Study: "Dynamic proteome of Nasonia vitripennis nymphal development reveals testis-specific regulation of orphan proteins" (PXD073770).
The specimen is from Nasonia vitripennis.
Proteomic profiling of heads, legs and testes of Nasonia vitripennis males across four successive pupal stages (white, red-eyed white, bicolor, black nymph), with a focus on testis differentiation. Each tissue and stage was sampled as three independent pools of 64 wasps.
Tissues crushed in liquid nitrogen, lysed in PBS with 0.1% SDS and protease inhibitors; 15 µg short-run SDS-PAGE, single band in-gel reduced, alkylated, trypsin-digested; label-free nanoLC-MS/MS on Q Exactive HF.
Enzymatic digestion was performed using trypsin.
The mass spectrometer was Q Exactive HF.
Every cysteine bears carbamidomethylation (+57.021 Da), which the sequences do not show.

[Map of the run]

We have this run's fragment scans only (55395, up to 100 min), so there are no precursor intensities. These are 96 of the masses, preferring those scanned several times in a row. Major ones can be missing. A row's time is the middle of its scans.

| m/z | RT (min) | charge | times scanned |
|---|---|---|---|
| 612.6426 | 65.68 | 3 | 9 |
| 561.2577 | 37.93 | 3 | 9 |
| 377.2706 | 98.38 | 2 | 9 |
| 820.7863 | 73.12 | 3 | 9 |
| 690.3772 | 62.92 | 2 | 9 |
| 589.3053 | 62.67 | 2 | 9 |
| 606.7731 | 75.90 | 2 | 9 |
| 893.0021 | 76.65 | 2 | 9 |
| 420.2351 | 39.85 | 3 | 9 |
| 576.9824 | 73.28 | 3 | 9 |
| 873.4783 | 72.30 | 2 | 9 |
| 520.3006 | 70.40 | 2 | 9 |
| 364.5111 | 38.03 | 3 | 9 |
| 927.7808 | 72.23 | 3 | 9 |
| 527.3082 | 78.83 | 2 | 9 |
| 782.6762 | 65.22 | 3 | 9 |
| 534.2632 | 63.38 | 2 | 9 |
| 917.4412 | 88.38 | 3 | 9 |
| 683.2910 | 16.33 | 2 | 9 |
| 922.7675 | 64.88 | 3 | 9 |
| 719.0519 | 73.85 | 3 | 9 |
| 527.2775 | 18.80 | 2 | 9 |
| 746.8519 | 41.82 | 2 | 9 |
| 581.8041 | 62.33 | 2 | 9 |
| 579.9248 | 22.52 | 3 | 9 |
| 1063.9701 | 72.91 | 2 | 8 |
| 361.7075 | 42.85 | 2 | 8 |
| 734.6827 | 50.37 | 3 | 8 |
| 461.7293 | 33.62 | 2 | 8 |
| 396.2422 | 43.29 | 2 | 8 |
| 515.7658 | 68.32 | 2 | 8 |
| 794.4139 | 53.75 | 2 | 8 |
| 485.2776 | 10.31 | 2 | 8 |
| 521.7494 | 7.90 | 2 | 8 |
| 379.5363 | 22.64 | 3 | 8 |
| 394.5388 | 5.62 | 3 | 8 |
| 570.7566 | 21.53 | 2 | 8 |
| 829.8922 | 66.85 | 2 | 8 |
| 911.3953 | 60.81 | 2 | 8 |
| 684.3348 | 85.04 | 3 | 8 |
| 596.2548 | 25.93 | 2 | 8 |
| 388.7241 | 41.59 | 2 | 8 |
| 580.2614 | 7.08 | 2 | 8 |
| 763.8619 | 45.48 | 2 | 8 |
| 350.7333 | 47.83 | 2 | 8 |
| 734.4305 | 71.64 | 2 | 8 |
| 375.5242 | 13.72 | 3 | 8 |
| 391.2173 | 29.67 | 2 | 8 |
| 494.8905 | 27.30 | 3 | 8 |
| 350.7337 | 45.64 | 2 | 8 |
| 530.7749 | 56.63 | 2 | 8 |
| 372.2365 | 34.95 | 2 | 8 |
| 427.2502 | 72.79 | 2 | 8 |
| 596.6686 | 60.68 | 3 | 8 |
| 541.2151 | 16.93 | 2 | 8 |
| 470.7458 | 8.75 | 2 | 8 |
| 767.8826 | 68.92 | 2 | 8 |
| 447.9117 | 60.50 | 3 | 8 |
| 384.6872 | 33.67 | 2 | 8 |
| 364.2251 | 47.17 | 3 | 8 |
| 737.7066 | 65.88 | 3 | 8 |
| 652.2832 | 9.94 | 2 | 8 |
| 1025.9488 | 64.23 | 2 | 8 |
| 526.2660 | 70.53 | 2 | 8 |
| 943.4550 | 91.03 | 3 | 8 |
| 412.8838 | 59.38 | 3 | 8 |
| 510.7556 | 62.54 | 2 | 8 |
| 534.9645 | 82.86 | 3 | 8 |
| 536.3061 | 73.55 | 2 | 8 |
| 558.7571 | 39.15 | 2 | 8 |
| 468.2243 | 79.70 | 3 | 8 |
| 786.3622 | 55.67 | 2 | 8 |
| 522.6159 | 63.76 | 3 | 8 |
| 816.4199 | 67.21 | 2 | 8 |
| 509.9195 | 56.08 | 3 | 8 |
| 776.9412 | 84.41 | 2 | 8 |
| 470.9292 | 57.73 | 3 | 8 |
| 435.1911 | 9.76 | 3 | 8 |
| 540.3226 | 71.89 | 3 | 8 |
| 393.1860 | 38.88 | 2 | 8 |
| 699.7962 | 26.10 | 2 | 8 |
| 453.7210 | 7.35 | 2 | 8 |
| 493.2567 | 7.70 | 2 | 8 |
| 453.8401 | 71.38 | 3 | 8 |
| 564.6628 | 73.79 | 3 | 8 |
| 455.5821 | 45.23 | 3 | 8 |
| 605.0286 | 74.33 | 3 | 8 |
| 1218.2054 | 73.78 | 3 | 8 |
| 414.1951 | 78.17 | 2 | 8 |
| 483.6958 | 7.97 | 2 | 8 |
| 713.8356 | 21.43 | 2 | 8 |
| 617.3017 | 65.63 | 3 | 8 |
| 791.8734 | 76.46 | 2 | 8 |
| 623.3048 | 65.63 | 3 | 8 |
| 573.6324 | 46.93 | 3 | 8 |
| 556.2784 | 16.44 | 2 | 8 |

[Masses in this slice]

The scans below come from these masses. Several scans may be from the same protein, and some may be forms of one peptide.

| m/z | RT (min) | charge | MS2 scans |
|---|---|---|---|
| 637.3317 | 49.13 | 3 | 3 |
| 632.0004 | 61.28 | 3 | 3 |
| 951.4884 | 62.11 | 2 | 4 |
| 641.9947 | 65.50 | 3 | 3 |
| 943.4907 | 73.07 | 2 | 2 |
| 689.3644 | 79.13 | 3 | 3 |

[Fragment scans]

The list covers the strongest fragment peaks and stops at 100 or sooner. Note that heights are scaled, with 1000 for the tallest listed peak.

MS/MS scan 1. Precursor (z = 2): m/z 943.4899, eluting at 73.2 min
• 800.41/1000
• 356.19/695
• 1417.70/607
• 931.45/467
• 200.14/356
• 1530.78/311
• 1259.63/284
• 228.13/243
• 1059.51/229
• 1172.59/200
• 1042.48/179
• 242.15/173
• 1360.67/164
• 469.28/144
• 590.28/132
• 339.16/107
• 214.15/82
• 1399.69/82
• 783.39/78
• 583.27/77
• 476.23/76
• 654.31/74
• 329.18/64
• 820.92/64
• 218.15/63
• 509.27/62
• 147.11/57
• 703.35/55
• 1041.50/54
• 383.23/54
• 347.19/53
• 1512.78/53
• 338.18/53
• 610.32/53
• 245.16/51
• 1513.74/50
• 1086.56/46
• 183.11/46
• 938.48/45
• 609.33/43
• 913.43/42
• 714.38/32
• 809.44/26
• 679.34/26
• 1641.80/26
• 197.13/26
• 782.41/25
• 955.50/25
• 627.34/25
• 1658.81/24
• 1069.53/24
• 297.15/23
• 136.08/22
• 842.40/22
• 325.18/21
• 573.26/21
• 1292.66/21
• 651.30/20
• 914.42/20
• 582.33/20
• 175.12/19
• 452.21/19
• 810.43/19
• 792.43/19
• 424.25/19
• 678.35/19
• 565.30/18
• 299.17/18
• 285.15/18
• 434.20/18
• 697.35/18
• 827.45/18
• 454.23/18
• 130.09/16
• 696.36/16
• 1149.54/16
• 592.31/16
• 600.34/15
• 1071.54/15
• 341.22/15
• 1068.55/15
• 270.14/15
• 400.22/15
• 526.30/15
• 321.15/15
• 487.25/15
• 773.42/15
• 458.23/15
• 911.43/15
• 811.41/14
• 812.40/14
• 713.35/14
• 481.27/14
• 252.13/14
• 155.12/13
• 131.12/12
Best hit: NLQLGTSLQMPLNEEAK - 0.99
Protein: Uncharacterized protein (A0A7M7G6R3)
Marked peaks: 800.41 -> y7, 356.19 -> b3, 1417.70 -> y13, 931.45 -> y8, 200.14 -> a2, 1530.78 -> y14, 1259.63 -> y11, 228.13 -> b2, 1059.51 -> y9, 1172.59 -> y10, 1042.48 -> y9-NH3, 242.15 -> internal-LQ, 1360.67 -> y12, 469.28 -> b4, 590.28 -> y5, 339.16 -> b3-NH3, 214.15 -> internal-LQ-CO, 1399.69 -> y13-H2O, 783.39 -> y7-NH3, 583.27 -> internal-PLNEE, 476.23 -> y4, 654.31 -> internal-PLNEEA, 329.18 -> y3-H2O, 820.92 -> y15-H2O++, 218.15 -> y2, 509.27 -> b5-NH3, 147.11 -> y1, 703.35 -> y6, 1041.50 -> y9-H2O, 347.19 -> y3, 1512.78 -> y14-H2O, 338.18 -> b3-H2O, 610.32 -> b6-NH3, 1086.56 -> b10, 938.48 -> b9-NH3, 609.33 -> b6-H2O, 913.43 -> y8-H2O, 714.38 -> b7, 1641.80 -> y15-NH3, 782.41 -> y7-H2O, 627.34 -> b6, 1069.53 -> b10-NH3, 325.18 -> internal-PLN, 573.26 -> y5-NH3, 914.42 -> y8-NH3, 810.43 -> b8-NH3, 299.17 -> internal-QLG, 697.35 -> b7-NH3, 454.23 -> internal-PLNE, 130.09 -> y1-NH3, 696.36 -> b7-H2O, 1068.55 -> b10-H2O, 400.22 -> internal-QLGT, 526.30 -> b5, 458.23 -> y4-H2O

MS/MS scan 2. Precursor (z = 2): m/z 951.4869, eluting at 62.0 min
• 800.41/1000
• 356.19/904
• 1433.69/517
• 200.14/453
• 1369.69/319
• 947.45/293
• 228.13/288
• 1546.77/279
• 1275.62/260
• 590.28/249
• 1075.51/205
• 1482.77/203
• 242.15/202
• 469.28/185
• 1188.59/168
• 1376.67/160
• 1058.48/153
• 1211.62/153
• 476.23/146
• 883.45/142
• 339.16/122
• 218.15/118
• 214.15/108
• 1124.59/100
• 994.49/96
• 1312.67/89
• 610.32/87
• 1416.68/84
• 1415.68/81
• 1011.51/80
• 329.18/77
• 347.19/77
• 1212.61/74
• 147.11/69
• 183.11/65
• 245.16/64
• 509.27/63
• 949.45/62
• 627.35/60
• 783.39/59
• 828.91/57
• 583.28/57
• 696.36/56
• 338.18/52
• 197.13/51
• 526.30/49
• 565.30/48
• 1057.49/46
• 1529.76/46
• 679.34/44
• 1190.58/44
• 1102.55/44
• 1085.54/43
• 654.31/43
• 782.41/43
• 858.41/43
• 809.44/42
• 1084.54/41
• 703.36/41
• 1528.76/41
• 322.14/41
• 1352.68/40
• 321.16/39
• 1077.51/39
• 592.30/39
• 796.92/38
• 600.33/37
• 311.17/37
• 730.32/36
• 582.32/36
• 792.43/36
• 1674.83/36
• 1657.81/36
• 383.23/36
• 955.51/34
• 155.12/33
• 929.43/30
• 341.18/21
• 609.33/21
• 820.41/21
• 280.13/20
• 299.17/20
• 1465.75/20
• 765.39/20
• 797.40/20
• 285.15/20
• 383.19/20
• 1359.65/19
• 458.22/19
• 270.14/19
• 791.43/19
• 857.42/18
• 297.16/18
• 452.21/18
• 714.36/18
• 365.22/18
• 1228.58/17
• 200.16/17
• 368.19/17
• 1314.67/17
Compared with scan 1, this peptide measures about 15.99 Da heavier. The peaks in common include scan 1's b6, y1, y2, y3, y4, y5, y6 and y7. Shifted by that mass: that scan's b10 to 1102.55, y8 to 947.45, y9 to 1075.51, y10 to 1188.59, y11 to 1275.62.
Best hit: NLQLGTSLQM[+15.9949]PLNEEAK - 0.99
Protein: Uncharacterized protein (A0A7M7G6R3)
Marked peaks: 800.41 -> y7, 356.19 -> b3, 1433.69 -> y13, 200.14 -> a2, 1369.69 -> y13-CH4SO, 947.45 -> y8, 228.13 -> b2, 1546.77 -> y14, 1275.62 -> y11, 590.28 -> y5, 1075.51 -> y9, 1482.77 -> y14-CH4SO, 242.15 -> internal-LQ, 469.28 -> b4, 1188.59 -> y10, 1376.67 -> y12, 1058.48 -> y9-NH3, 1211.62 -> y11-CH4SO, 476.23 -> y4, 883.45 -> y8-CH4SO, 339.16 -> b3-NH3, 218.15 -> y2, 214.15 -> internal-LQ-CO, 1124.59 -> y10-CH4SO, 1312.67 -> y12-CH4SO, 610.32 -> b6-NH3, 1416.68 -> y13-NH3, 1415.68 -> y13-H2O, 1011.51 -> y9-CH4SO, 329.18 -> y3-H2O, 347.19 -> y3, 147.11 -> y1, 509.27 -> b5-NH3, 627.35 -> b6, 783.39 -> y7-NH3, 828.91 -> y15-H2O++, 696.36 -> b7-H2O, 338.18 -> b3-H2O, 526.30 -> b5, 1057.49 -> y9-H2O, 1529.76 -> y14-NH3, 1102.55 -> b10, 1085.54 -> b10-NH3, 654.31 -> internal-PLNEEA, 782.41 -> y7-H2O, 809.44 -> b8-H2O, 1084.54 -> b10-H2O, 703.36 -> y6, 1528.76 -> y14-H2O, 1674.83 -> y15, 1657.81 -> y15-NH3, 955.51 -> b9, 929.43 -> y8-H2O, 609.33 -> b6-H2O, 299.17 -> internal-QLG, 1359.65 -> y12-NH3, 458.22 -> y4-H2O

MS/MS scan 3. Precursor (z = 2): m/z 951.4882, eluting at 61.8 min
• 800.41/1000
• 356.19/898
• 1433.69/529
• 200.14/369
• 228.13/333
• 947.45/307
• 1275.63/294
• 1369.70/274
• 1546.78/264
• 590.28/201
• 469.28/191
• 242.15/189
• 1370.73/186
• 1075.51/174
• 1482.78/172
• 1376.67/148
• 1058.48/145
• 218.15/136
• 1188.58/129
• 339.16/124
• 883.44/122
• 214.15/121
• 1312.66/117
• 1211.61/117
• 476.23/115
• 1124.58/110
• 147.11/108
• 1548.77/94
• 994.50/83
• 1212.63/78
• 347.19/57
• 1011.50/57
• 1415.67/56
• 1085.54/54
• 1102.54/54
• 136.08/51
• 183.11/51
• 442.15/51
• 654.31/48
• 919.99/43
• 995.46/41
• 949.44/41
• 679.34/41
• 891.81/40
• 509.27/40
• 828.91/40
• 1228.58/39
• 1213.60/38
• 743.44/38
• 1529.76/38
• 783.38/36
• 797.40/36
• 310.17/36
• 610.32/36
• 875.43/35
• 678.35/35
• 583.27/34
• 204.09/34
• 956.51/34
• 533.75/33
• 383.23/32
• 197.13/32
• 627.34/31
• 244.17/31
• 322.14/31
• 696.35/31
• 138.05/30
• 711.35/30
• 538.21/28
The same precursor as scan 2 and at about the same time. Shared peaks include that scan's y7, y8, y9, y10, y11, y12, y13 and y14.
Best hit: NLQLGTSLQM[+15.9949]PLNEEAK - 0.99
Protein: Uncharacterized protein (A0A7M7G6R3)
Marked peaks: 800.41 -> y7, 356.19 -> b3, 1433.69 -> y13, 200.14 -> a2, 228.13 -> b2, 947.45 -> y8, 1275.63 -> y11, 1369.70 -> y13-CH4SO, 1546.78 -> y14, 590.28 -> y5, 469.28 -> b4, 242.15 -> internal-LQ, 1075.51 -> y9, 1482.78 -> y14-CH4SO, 1376.67 -> y12, 1058.48 -> y9-NH3, 218.15 -> y2, 1188.58 -> y10, 339.16 -> b3-NH3, 214.15 -> internal-LQ-CO, 476.23 -> y4, 147.11 -> y1, 347.19 -> y3, 1415.67 -> y13-H2O, 654.31 -> internal-PLNEEA, 509.27 -> b5-NH3, 828.91 -> y15-H2O++, 1529.76 -> y14-NH3, 783.38 -> y7-NH3, 610.32 -> b6-NH3, 583.27 -> internal-PLNEE, 627.34 -> b6

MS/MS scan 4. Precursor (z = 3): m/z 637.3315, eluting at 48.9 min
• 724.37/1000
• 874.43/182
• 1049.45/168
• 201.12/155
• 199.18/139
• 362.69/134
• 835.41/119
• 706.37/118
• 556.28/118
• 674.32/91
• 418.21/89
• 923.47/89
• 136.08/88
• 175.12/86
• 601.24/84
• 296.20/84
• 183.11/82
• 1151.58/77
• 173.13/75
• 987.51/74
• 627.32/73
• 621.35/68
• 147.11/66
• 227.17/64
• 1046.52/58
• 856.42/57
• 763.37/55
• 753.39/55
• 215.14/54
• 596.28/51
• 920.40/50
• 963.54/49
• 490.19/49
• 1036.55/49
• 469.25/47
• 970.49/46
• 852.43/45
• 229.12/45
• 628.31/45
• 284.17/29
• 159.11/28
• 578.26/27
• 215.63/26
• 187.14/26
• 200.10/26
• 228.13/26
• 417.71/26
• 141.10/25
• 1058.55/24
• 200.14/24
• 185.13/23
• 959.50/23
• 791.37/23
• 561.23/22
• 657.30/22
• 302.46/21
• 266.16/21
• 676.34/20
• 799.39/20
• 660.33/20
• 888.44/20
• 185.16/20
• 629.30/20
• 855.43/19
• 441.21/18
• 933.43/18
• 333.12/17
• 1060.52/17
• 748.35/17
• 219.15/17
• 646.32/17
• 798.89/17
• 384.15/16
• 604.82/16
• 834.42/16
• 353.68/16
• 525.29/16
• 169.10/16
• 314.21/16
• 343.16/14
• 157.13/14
Best hit: VTLAM[+15.9949]NLDLAQPASGQHK - 0.99
Protein: Uncharacterized protein (A0A7M7G6R3)
Marked peaks: 724.37 -> y7, 874.43 -> b8, 201.12 -> b2, 362.69 -> y7++, 835.41 -> y8-NH3, 706.37 -> y7-H2O, 556.28 -> y5, 418.21 -> y8-NH3++, 923.47 -> y9, 296.20 -> b3-H2O, 183.11 -> b2-H2O, 1151.58 -> y11, 173.13 -> a2, 987.51 -> b9, 627.32 -> y6, 147.11 -> y1, 856.42 -> b8-H2O, 763.37 -> y14++, 215.14 -> internal-TL, 490.19 -> internal-M[+15.9949]NLD, 1036.55 -> y10, 469.25 -> y4, 970.49 -> b9-NH3, 852.43 -> y8, 229.12 -> internal-LD, 628.31 -> b6-H2O, 284.17 -> y2, 578.26 -> internal-PASGQH, 187.14 -> internal-TL-CO, 200.10 -> internal-AQ, 228.13 -> internal-NL, 417.71 -> y8-H2O++, 141.10 -> internal-PA-CO, 1058.55 -> b10, 200.14 -> internal-NL-CO, 185.13 -> internal-LA, 266.16 -> y2-H2O, 629.30 -> b6-NH3, 855.43 -> y16++, 441.21 -> internal-PASGQ, 333.12 -> internal-AM[+15.9949]N, 646.32 -> b6, 798.89 -> y15++, 834.42 -> y8-H2O, 353.68 -> y7-H2O++, 169.10 -> internal-PA, 314.21 -> b3, 343.16 -> internal-NLD, 157.13 -> internal-LA-CO
Probable co-eluting peptide: LIEEDGEAFPR (2+, m/z 638.31): 175.12 -> y1, 227.17 -> b2, 676.34 -> y6, 791.37 -> y7, 920.40 -> y8, 1049.45 -> y9

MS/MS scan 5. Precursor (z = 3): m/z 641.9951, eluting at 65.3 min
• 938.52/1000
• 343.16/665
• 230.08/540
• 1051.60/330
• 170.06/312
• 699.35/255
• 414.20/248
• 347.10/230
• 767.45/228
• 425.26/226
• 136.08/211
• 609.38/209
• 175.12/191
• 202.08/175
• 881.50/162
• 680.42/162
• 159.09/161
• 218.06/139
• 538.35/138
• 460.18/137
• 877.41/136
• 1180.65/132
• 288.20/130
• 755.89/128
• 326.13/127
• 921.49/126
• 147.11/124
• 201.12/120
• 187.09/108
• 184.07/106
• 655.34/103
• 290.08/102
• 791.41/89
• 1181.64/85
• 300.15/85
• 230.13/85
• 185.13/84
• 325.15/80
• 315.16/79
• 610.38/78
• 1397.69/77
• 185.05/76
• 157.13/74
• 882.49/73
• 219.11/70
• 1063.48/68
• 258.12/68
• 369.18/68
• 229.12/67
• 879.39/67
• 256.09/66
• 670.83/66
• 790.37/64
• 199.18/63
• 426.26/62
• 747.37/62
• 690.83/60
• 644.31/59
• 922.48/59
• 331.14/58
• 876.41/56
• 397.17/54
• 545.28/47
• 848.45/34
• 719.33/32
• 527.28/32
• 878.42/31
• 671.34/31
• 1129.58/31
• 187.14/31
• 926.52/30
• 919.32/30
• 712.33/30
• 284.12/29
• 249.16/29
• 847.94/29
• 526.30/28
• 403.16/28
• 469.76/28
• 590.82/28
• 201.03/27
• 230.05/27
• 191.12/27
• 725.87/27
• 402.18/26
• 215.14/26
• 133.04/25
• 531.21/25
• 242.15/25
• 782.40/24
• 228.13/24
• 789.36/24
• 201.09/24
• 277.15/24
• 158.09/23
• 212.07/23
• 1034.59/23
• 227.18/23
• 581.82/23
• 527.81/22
Best hit: NDLALGCEIGNSAALHLR - 0.99
Protein: Uncharacterized protein (A0A7M7G6R3)
Marked peaks: 938.52 -> y9, 343.16 -> b3, 230.08 -> b2, 1051.60 -> y10, 699.35 -> y13++, 414.20 -> b4, 347.10 -> internal-GCE, 767.45 -> y7, 425.26 -> y3, 609.38 -> y5, 175.12 -> y1, 202.08 -> a2, 881.50 -> y8, 680.42 -> y6, 218.06 -> internal-GC, 538.35 -> y4, 460.18 -> internal-LGCE, 1180.65 -> y11, 288.20 -> y2, 755.89 -> y14++, 326.13 -> b3-NH3, 921.49 -> y9-NH3, 201.12 -> internal-DL-CO, 290.08 -> internal-CE, 791.41 -> y15++, 300.15 -> internal-DLA, 185.13 -> internal-LA, 325.15 -> b3-H2O, 315.16 -> a3, 1397.69 -> y13, 157.13 -> internal-LA-CO, 229.12 -> internal-DL, 670.83 -> y12++, 747.37 -> y14-NH3++, 690.83 -> y13-NH3++, 331.14 -> internal-LGC, 397.17 -> b4-NH3, 848.45 -> y16++ 13C, 527.28 -> b5, 847.94 -> y16++, 526.30 -> y10++, 403.16 -> internal-CEI, 469.76 -> y9++, 590.82 -> y11++, 402.18 -> internal-ALGC, 133.04 -> immonium C(cam), 242.15 -> internal-ALG, 782.40 -> y15-H2O++, 158.09 -> y1-NH3, 212.07 -> b2-H2O, 581.82 -> y11-H2O++

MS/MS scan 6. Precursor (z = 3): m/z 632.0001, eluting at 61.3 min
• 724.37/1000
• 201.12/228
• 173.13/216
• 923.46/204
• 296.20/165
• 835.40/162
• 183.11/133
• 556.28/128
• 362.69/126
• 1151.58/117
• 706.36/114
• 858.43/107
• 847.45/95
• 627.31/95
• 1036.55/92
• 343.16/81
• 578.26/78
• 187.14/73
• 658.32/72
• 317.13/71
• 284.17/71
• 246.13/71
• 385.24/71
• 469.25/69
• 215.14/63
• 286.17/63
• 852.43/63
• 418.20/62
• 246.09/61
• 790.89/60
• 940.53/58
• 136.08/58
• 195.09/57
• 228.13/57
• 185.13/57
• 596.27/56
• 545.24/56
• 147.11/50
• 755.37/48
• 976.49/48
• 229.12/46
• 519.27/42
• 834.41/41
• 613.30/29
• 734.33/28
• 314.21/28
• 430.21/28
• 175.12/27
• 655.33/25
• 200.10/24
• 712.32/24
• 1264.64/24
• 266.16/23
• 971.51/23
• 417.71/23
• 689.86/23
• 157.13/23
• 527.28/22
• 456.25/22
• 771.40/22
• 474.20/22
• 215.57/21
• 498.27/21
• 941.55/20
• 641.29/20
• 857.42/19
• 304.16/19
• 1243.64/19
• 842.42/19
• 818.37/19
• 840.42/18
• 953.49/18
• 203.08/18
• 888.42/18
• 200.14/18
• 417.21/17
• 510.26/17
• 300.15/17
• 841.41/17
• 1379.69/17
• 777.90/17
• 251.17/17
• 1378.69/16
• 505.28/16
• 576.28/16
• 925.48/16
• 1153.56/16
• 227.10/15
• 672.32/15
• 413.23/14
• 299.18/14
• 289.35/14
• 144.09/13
Against scan 4, this peptide measures about 15.99 Da lighter. The peaks in common include that scan's y5, y6, y7, y7++, y8, y9, y10 and y11. Moved by the same mass, divided by the ion's charge: scan 4's b8 to 858.43, b9 to 971.51, y14++ to 755.37, y15++ to 790.89.
Best hit: VTLAMNLDLAQPASGQHK - 0.99
Protein: Uncharacterized protein (A0A7M7G6R3)
Marked peaks: 724.37 -> y7, 201.12 -> b2, 173.13 -> a2, 923.46 -> y9, 296.20 -> b3-H2O, 835.40 -> y8-NH3, 183.11 -> b2-H2O, 556.28 -> y5, 362.69 -> y7++, 1151.58 -> y11, 706.36 -> y7-H2O, 858.43 -> b8, 627.31 -> y6, 1036.55 -> y10, 343.16 -> internal-NLD, 578.26 -> internal-PASGQH, 187.14 -> internal-TL-CO, 317.13 -> internal-AMN, 284.17 -> y2, 385.24 -> b4, 469.25 -> y4, 215.14 -> internal-TL, 286.17 -> internal-TLA, 852.43 -> y8, 418.20 -> y8-NH3++, 246.09 -> internal-MN, 790.89 -> y15++, 228.13 -> internal-NL, 185.13 -> internal-LA, 147.11 -> y1, 755.37 -> y14++, 229.12 -> internal-LD, 834.41 -> y8-H2O, 613.30 -> b6-NH3, 314.21 -> b3, 430.21 -> internal-LAMN, 200.10 -> internal-AQ, 1264.64 -> y12, 266.16 -> y2-H2O, 971.51 -> b9, 417.71 -> y8-H2O++, 689.86 -> y13++, 157.13 -> internal-LA-CO, 456.25 -> internal-NLDL, 474.20 -> internal-MNLD, 498.27 -> b5-H2O, 840.42 -> b8-H2O, 953.49 -> b9-H2O, 203.08 -> internal-AM, 200.14 -> internal-NL-CO, 417.21 -> internal-TLAM, 510.26 -> y10-NH3++, 300.15 -> internal-DLA, 841.41 -> b8-NH3, 1379.69 -> y13 13C, 1378.69 -> y13, 576.28 -> y11++, 413.23 -> internal-LDLA

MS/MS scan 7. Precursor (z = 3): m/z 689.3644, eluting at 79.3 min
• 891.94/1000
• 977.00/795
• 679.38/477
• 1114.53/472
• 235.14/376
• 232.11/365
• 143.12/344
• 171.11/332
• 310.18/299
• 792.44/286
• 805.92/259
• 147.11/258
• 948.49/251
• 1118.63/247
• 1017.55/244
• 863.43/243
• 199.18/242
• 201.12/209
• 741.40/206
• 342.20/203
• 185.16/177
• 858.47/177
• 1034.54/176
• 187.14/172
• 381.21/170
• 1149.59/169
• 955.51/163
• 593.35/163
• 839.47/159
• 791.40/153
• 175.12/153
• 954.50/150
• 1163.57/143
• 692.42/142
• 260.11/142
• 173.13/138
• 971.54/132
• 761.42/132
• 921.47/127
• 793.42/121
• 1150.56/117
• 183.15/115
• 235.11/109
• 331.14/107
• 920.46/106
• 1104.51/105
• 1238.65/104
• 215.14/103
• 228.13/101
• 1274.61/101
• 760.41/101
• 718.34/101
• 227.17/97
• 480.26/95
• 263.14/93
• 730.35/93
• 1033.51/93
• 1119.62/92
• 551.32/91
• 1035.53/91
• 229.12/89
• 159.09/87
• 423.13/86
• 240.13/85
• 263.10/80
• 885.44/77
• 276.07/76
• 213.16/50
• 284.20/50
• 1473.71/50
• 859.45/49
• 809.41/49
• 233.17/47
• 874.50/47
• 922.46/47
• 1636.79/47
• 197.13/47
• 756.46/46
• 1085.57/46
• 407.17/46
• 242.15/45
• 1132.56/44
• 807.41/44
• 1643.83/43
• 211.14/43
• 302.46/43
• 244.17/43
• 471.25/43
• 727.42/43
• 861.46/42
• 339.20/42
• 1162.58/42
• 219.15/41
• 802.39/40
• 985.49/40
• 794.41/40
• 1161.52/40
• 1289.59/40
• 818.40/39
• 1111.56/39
Best hit: LGLGDESRPWYLGAGLAYK - 0.99
Protein: Uncharacterized protein (A0A7M7G6R3)
Marked peaks: 891.94 -> y16++, 977.00 -> y18++, 679.38 -> y7, 143.12 -> a2, 171.11 -> b2, 310.18 -> y2, 805.92 -> y14++, 147.11 -> y1, 948.49 -> y17++, 863.43 -> y15++, 741.40 -> y13++, 381.21 -> y3, 955.51 -> y9, 1238.65 -> y11, 228.13 -> internal-GLG, 1274.61 -> b11, 551.32 -> y5, 159.09 -> immonium W, 284.20 -> b3, 242.15 -> internal-LGA, 1111.56 -> b10

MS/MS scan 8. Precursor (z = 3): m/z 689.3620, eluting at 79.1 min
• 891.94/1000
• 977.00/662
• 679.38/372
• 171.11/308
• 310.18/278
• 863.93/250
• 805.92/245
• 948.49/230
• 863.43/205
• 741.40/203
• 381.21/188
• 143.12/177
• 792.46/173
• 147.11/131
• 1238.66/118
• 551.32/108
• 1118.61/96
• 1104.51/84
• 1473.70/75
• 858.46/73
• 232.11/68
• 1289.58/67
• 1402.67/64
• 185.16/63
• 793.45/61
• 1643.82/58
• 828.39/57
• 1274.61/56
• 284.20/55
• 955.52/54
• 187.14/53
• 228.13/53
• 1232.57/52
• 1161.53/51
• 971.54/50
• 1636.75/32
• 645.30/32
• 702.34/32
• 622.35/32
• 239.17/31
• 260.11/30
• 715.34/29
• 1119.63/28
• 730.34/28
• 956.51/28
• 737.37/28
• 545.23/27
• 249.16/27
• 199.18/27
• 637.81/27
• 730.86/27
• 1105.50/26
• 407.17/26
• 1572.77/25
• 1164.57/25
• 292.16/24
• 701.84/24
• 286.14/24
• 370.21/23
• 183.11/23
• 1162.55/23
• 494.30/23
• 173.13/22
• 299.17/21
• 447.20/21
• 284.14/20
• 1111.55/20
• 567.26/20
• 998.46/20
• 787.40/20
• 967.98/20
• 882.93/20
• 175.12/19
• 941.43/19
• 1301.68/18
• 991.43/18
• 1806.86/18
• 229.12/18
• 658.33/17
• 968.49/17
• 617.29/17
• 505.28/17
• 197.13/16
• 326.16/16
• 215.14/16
The same precursor as scan 7 and at about the same time. Shared peaks include that scan's y9, y11, y13++, y14++, y15++, y16++, y17++ and y18++.
Best hit: LGLGDESRPWYLGAGLAYK - 0.99
Protein: Uncharacterized protein (A0A7M7G6R3)
Marked peaks: 891.94 -> y16++, 977.00 -> y18++, 679.38 -> y7, 171.11 -> b2, 310.18 -> y2, 863.93 -> y15++ 13C, 805.92 -> y14++, 948.49 -> y17++, 863.43 -> y15++, 741.40 -> y13++, 381.21 -> y3, 143.12 -> a2, 792.46 -> y8, 147.11 -> y1, 1238.66 -> y11, 551.32 -> y5, 1274.61 -> b11, 284.20 -> b3, 955.52 -> y9, 228.13 -> internal-GLG, 622.35 -> y6, 637.81 -> b11++, 1572.77 -> b15, 292.16 -> y2-H2O, 286.14 -> internal-LGD, 494.30 -> y4, 299.17 -> internal-LGAG, 447.20 -> internal-PWY, 284.14 -> internal-PW, 1111.55 -> b10, 882.93 -> y16-H2O++, 968.49 -> y18-NH3++

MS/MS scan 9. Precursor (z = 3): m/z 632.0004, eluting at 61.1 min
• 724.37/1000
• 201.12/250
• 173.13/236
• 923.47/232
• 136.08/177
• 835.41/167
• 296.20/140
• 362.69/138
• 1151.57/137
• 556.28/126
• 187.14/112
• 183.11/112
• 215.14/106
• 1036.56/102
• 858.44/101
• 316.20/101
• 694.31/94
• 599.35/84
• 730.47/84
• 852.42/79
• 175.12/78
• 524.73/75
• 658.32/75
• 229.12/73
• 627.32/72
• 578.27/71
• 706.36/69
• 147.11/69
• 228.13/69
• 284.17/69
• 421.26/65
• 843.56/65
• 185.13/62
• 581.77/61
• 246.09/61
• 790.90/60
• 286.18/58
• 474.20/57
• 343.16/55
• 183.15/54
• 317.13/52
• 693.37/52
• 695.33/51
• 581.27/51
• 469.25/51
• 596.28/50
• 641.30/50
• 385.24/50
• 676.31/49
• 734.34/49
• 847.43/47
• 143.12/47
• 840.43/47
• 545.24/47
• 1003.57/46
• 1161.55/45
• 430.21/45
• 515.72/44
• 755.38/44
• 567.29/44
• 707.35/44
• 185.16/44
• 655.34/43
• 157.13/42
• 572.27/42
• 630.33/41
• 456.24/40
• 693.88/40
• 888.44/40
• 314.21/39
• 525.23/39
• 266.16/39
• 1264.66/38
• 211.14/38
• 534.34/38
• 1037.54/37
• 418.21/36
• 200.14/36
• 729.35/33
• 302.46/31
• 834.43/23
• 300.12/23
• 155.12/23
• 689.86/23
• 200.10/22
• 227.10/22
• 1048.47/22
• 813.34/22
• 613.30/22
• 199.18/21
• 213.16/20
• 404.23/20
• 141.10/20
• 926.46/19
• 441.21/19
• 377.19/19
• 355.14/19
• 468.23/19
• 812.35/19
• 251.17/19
The same precursor as scan 6 and at about the same time. Recurring here: scan 6's y8, y9, y10, y11, y12, y13++, y14++ and y15++.
Best hit: VTLAMNLDLAQPASGQHK - 0.99
Protein: Uncharacterized protein (A0A7M7G6R3)
Marked peaks: 724.37 -> y7, 201.12 -> b2, 173.13 -> a2, 923.47 -> y9, 835.41 -> y8-NH3, 296.20 -> b3-H2O, 362.69 -> y7++, 1151.57 -> y11, 556.28 -> y5, 187.14 -> internal-TL-CO, 183.11 -> b2-H2O, 215.14 -> internal-TL, 1036.56 -> y10, 858.44 -> b8, 852.42 -> y8, 229.12 -> internal-LD, 627.32 -> y6, 578.27 -> internal-PASGQH, 706.36 -> y7-H2O, 147.11 -> y1, 228.13 -> internal-NL, 284.17 -> y2, 185.13 -> internal-LA, 246.09 -> internal-MN, 790.90 -> y15++, 286.18 -> internal-TLA, 474.20 -> internal-MNLD, 343.16 -> internal-NLD, 317.13 -> internal-AMN, 469.25 -> y4, 385.24 -> b4, 847.43 -> y16++, 840.43 -> b8-H2O, 430.21 -> internal-LAMN, 755.38 -> y14++, 567.29 -> y11-H2O++, 707.35 -> y7-NH3, 157.13 -> internal-LA-CO, 630.33 -> b6, 456.24 -> internal-NLDL, 314.21 -> b3, 266.16 -> y2-H2O, 1264.66 -> y12, 418.21 -> y8-NH3++, 200.14 -> internal-NL-CO, 834.43 -> y8-H2O, 689.86 -> y13++, 200.10 -> internal-AQ, 613.30 -> b6-NH3, 441.21 -> internal-PASGQ

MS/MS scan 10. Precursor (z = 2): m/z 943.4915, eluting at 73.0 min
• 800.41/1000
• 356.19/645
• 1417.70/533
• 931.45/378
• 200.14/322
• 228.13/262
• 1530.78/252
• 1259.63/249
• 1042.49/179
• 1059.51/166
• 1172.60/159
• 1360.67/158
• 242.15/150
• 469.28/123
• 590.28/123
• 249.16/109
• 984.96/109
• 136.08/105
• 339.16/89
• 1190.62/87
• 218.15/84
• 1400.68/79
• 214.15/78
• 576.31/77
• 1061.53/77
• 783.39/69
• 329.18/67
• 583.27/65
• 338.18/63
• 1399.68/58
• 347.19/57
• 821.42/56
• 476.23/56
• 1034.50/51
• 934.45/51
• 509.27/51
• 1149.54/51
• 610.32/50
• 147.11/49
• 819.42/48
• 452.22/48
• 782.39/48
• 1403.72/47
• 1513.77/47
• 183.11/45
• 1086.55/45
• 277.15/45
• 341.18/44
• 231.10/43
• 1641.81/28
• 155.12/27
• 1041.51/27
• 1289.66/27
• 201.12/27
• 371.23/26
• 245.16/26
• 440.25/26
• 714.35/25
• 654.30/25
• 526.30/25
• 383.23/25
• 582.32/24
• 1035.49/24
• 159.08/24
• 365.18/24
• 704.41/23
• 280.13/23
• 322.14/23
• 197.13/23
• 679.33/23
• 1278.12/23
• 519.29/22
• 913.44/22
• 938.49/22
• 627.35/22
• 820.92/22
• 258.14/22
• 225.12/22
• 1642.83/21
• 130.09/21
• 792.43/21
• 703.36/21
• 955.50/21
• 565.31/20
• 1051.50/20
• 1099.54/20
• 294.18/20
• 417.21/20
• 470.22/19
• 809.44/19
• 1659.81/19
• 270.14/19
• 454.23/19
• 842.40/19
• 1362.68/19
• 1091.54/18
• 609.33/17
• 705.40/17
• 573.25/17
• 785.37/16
The same precursor as scan 1 and at about the same time. Recurring here: scan 1's y7, y8, y9, y10, y11, y12, y13 and y14.
Best hit: NLQLGTSLQMPLNEEAK - 0.99
Protein: Uncharacterized protein (A0A7M7G6R3)
Marked peaks: 800.41 -> y7, 356.19 -> b3, 1417.70 -> y13, 931.45 -> y8, 200.14 -> a2, 228.13 -> b2, 1530.78 -> y14, 1259.63 -> y11, 1042.49 -> y9-NH3, 1059.51 -> y9, 1172.60 -> y10, 1360.67 -> y12, 242.15 -> internal-LQ, 469.28 -> b4, 590.28 -> y5, 339.16 -> b3-NH3, 218.15 -> y2, 1400.68 -> y13-NH3, 214.15 -> internal-LQ-CO, 783.39 -> y7-NH3, 329.18 -> y3-H2O, 583.27 -> internal-PLNEE, 338.18 -> b3-H2O, 1399.68 -> y13-H2O, 347.19 -> y3, 821.42 -> y15-NH3++, 476.23 -> y4, 509.27 -> b5-NH3, 610.32 -> b6-NH3, 147.11 -> y1, 782.39 -> y7-H2O, 1513.77 -> y14-NH3, 1086.55 -> b10, 1641.81 -> y15-NH3, 1041.51 -> y9-H2O, 201.12 -> y2-NH3, 654.30 -> internal-PLNEEA, 526.30 -> b5, 159.08 -> internal-GT, 913.44 -> y8-H2O, 938.49 -> b9-NH3, 627.35 -> b6, 820.92 -> y15-H2O++, 130.09 -> y1-NH3, 703.36 -> y6, 454.23 -> internal-PLNE, 609.33 -> b6-H2O, 573.25 -> y5-NH3
Probable co-eluting peptide: LYTGVTEVTGDEYNVEELDKGPGAFK (3+, m/z 944.46): 277.15 -> b2, 294.18 -> y2, 519.29 -> y5, 576.31 -> y6, 704.41 -> y7, 1289.66 -> y12, 1403.72 -> y13

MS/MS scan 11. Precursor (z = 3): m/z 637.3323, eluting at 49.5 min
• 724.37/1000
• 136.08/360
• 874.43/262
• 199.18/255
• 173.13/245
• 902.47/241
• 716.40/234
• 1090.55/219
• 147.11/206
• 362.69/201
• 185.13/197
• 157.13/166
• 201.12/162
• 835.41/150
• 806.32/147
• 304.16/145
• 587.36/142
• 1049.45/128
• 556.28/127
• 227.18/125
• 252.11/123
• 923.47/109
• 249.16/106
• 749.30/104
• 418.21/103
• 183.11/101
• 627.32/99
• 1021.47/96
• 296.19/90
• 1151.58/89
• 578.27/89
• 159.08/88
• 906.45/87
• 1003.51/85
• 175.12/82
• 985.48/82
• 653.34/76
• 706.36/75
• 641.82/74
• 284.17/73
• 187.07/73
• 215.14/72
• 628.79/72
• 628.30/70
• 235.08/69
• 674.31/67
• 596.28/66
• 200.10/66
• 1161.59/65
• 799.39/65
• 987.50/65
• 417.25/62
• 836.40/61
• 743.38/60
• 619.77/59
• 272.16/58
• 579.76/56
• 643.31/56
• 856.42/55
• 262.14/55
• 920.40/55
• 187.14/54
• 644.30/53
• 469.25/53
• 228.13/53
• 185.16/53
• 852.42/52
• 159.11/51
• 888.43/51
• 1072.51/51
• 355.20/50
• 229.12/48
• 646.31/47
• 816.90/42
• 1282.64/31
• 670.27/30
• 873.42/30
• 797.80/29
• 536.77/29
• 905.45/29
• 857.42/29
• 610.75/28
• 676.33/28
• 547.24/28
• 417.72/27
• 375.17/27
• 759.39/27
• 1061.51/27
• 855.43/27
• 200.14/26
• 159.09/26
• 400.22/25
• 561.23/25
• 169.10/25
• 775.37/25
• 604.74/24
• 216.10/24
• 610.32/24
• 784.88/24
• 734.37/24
The same precursor as scan 4. Shared peaks include scan 4's y5, y6, y7, y7++, y8, y9, y11 and y16++.
Best hit: VTLAM[+15.9949]NLDLAQPASGQHK - 0.99
Protein: Uncharacterized protein (A0A7M7G6R3)
Marked peaks: 724.37 -> y7, 874.43 -> b8, 173.13 -> a2, 147.11 -> y1, 362.69 -> y7++, 201.12 -> b2, 835.41 -> y8-NH3, 556.28 -> y5, 923.47 -> y9, 418.21 -> y8-NH3++, 183.11 -> b2-H2O, 627.32 -> y6, 296.19 -> b3-H2O, 1151.58 -> y11, 578.27 -> internal-PASGQH, 906.45 -> y9-NH3, 706.36 -> y7-H2O, 284.17 -> y2, 856.42 -> b8-H2O, 469.25 -> y4, 852.42 -> y8, 646.31 -> b6, 873.42 -> b17-H2O++, 905.45 -> y9-H2O, 857.42 -> b8-NH3, 417.72 -> y8-H2O++, 375.17 -> internal-M[+15.9949]NL, 855.43 -> y16++, 216.10 -> internal-ASG

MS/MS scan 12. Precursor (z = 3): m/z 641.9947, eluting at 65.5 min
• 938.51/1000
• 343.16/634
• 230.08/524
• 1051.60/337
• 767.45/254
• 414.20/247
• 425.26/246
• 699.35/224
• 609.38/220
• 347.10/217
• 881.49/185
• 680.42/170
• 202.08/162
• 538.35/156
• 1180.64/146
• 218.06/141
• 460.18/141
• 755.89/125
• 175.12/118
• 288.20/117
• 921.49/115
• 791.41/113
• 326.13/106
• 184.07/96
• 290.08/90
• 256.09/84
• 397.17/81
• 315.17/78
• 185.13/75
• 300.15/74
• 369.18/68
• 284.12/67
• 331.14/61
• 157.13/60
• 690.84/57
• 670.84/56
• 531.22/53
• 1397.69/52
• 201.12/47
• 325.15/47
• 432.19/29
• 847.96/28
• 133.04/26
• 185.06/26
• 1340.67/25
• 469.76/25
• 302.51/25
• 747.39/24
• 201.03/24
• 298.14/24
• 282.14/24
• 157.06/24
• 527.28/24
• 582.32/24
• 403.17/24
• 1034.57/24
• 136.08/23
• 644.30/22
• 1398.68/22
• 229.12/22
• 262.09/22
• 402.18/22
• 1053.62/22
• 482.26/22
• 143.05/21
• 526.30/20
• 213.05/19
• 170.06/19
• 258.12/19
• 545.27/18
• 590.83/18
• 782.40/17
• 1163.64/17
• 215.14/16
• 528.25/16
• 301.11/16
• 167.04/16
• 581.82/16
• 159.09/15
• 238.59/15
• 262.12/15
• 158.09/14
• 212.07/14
Same precursor as scan 5 and at about the same time. Recurring here: scan 5's y11, y11++, y12++, y13, y13++, y14++, y15++ and y16++.
Best hit: NDLALGCEIGNSAALHLR - 0.99
Protein: Uncharacterized protein (A0A7M7G6R3)
Marked peaks: 938.51 -> y9, 343.16 -> b3, 230.08 -> b2, 1051.60 -> y10, 767.45 -> y7, 414.20 -> b4, 425.26 -> y3, 699.35 -> y13++, 609.38 -> y5, 347.10 -> internal-GCE, 881.49 -> y8, 680.42 -> y6, 202.08 -> a2, 538.35 -> y4, 1180.64 -> y11, 218.06 -> internal-GC, 460.18 -> internal-LGCE, 755.89 -> y14++, 175.12 -> y1, 288.20 -> y2, 921.49 -> y9-NH3, 791.41 -> y15++, 326.13 -> b3-NH3, 290.08 -> internal-CE, 397.17 -> b4-NH3, 315.17 -> a3, 185.13 -> internal-LA, 300.15 -> internal-DLA, 331.14 -> internal-LGC, 157.13 -> internal-LA-CO, 690.84 -> y13-NH3++, 670.84 -> y12++, 1397.69 -> y13, 201.12 -> internal-DL-CO, 325.15 -> b3-H2O, 847.96 -> y16++, 133.04 -> immonium C(cam), 1340.67 -> y12, 469.76 -> y9++, 747.39 -> y14-NH3++, 527.28 -> b5, 403.17 -> internal-CEI, 1034.57 -> y10-NH3, 229.12 -> internal-DL, 262.09 -> internal-CE-CO, 526.30 -> y10++, 213.05 -> b2-NH3, 590.83 -> y11++, 782.40 -> y15-H2O++, 581.82 -> y11-H2O++, 158.09 -> y1-NH3, 212.07 -> b2-H2O

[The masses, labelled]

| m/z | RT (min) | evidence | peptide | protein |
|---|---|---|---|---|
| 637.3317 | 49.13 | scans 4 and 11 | VTLAM[+15.9949]NLDLAQPASGQHK | Uncharacterized protein (A0A7M7G6R3) |
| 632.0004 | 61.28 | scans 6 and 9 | VTLAMNLDLAQPASGQHK | Uncharacterized protein (A0A7M7G6R3) |
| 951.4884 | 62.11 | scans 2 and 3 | NLQLGTSLQM[+15.9949]PLNEEAK | Uncharacterized protein (A0A7M7G6R3) |
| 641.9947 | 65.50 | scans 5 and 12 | NDLALGCEIGNSAALHLR | Uncharacterized protein (A0A7M7G6R3) |
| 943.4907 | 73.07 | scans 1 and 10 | NLQLGTSLQMPLNEEAK | Uncharacterized protein (A0A7M7G6R3) |
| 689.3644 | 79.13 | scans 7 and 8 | LGLGDESRPWYLGAGLAYK | Uncharacterized protein (A0A7M7G6R3) |

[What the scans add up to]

- Scans 1, 2, 3, 4, 5, 6, 7, 8, 9, 10, 11 and 12: 4 peptides of Uncharacterized protein (A0A7M7G6R3). These scans cover residues 162-179, 207-225 and 239-273 of its 282 residues.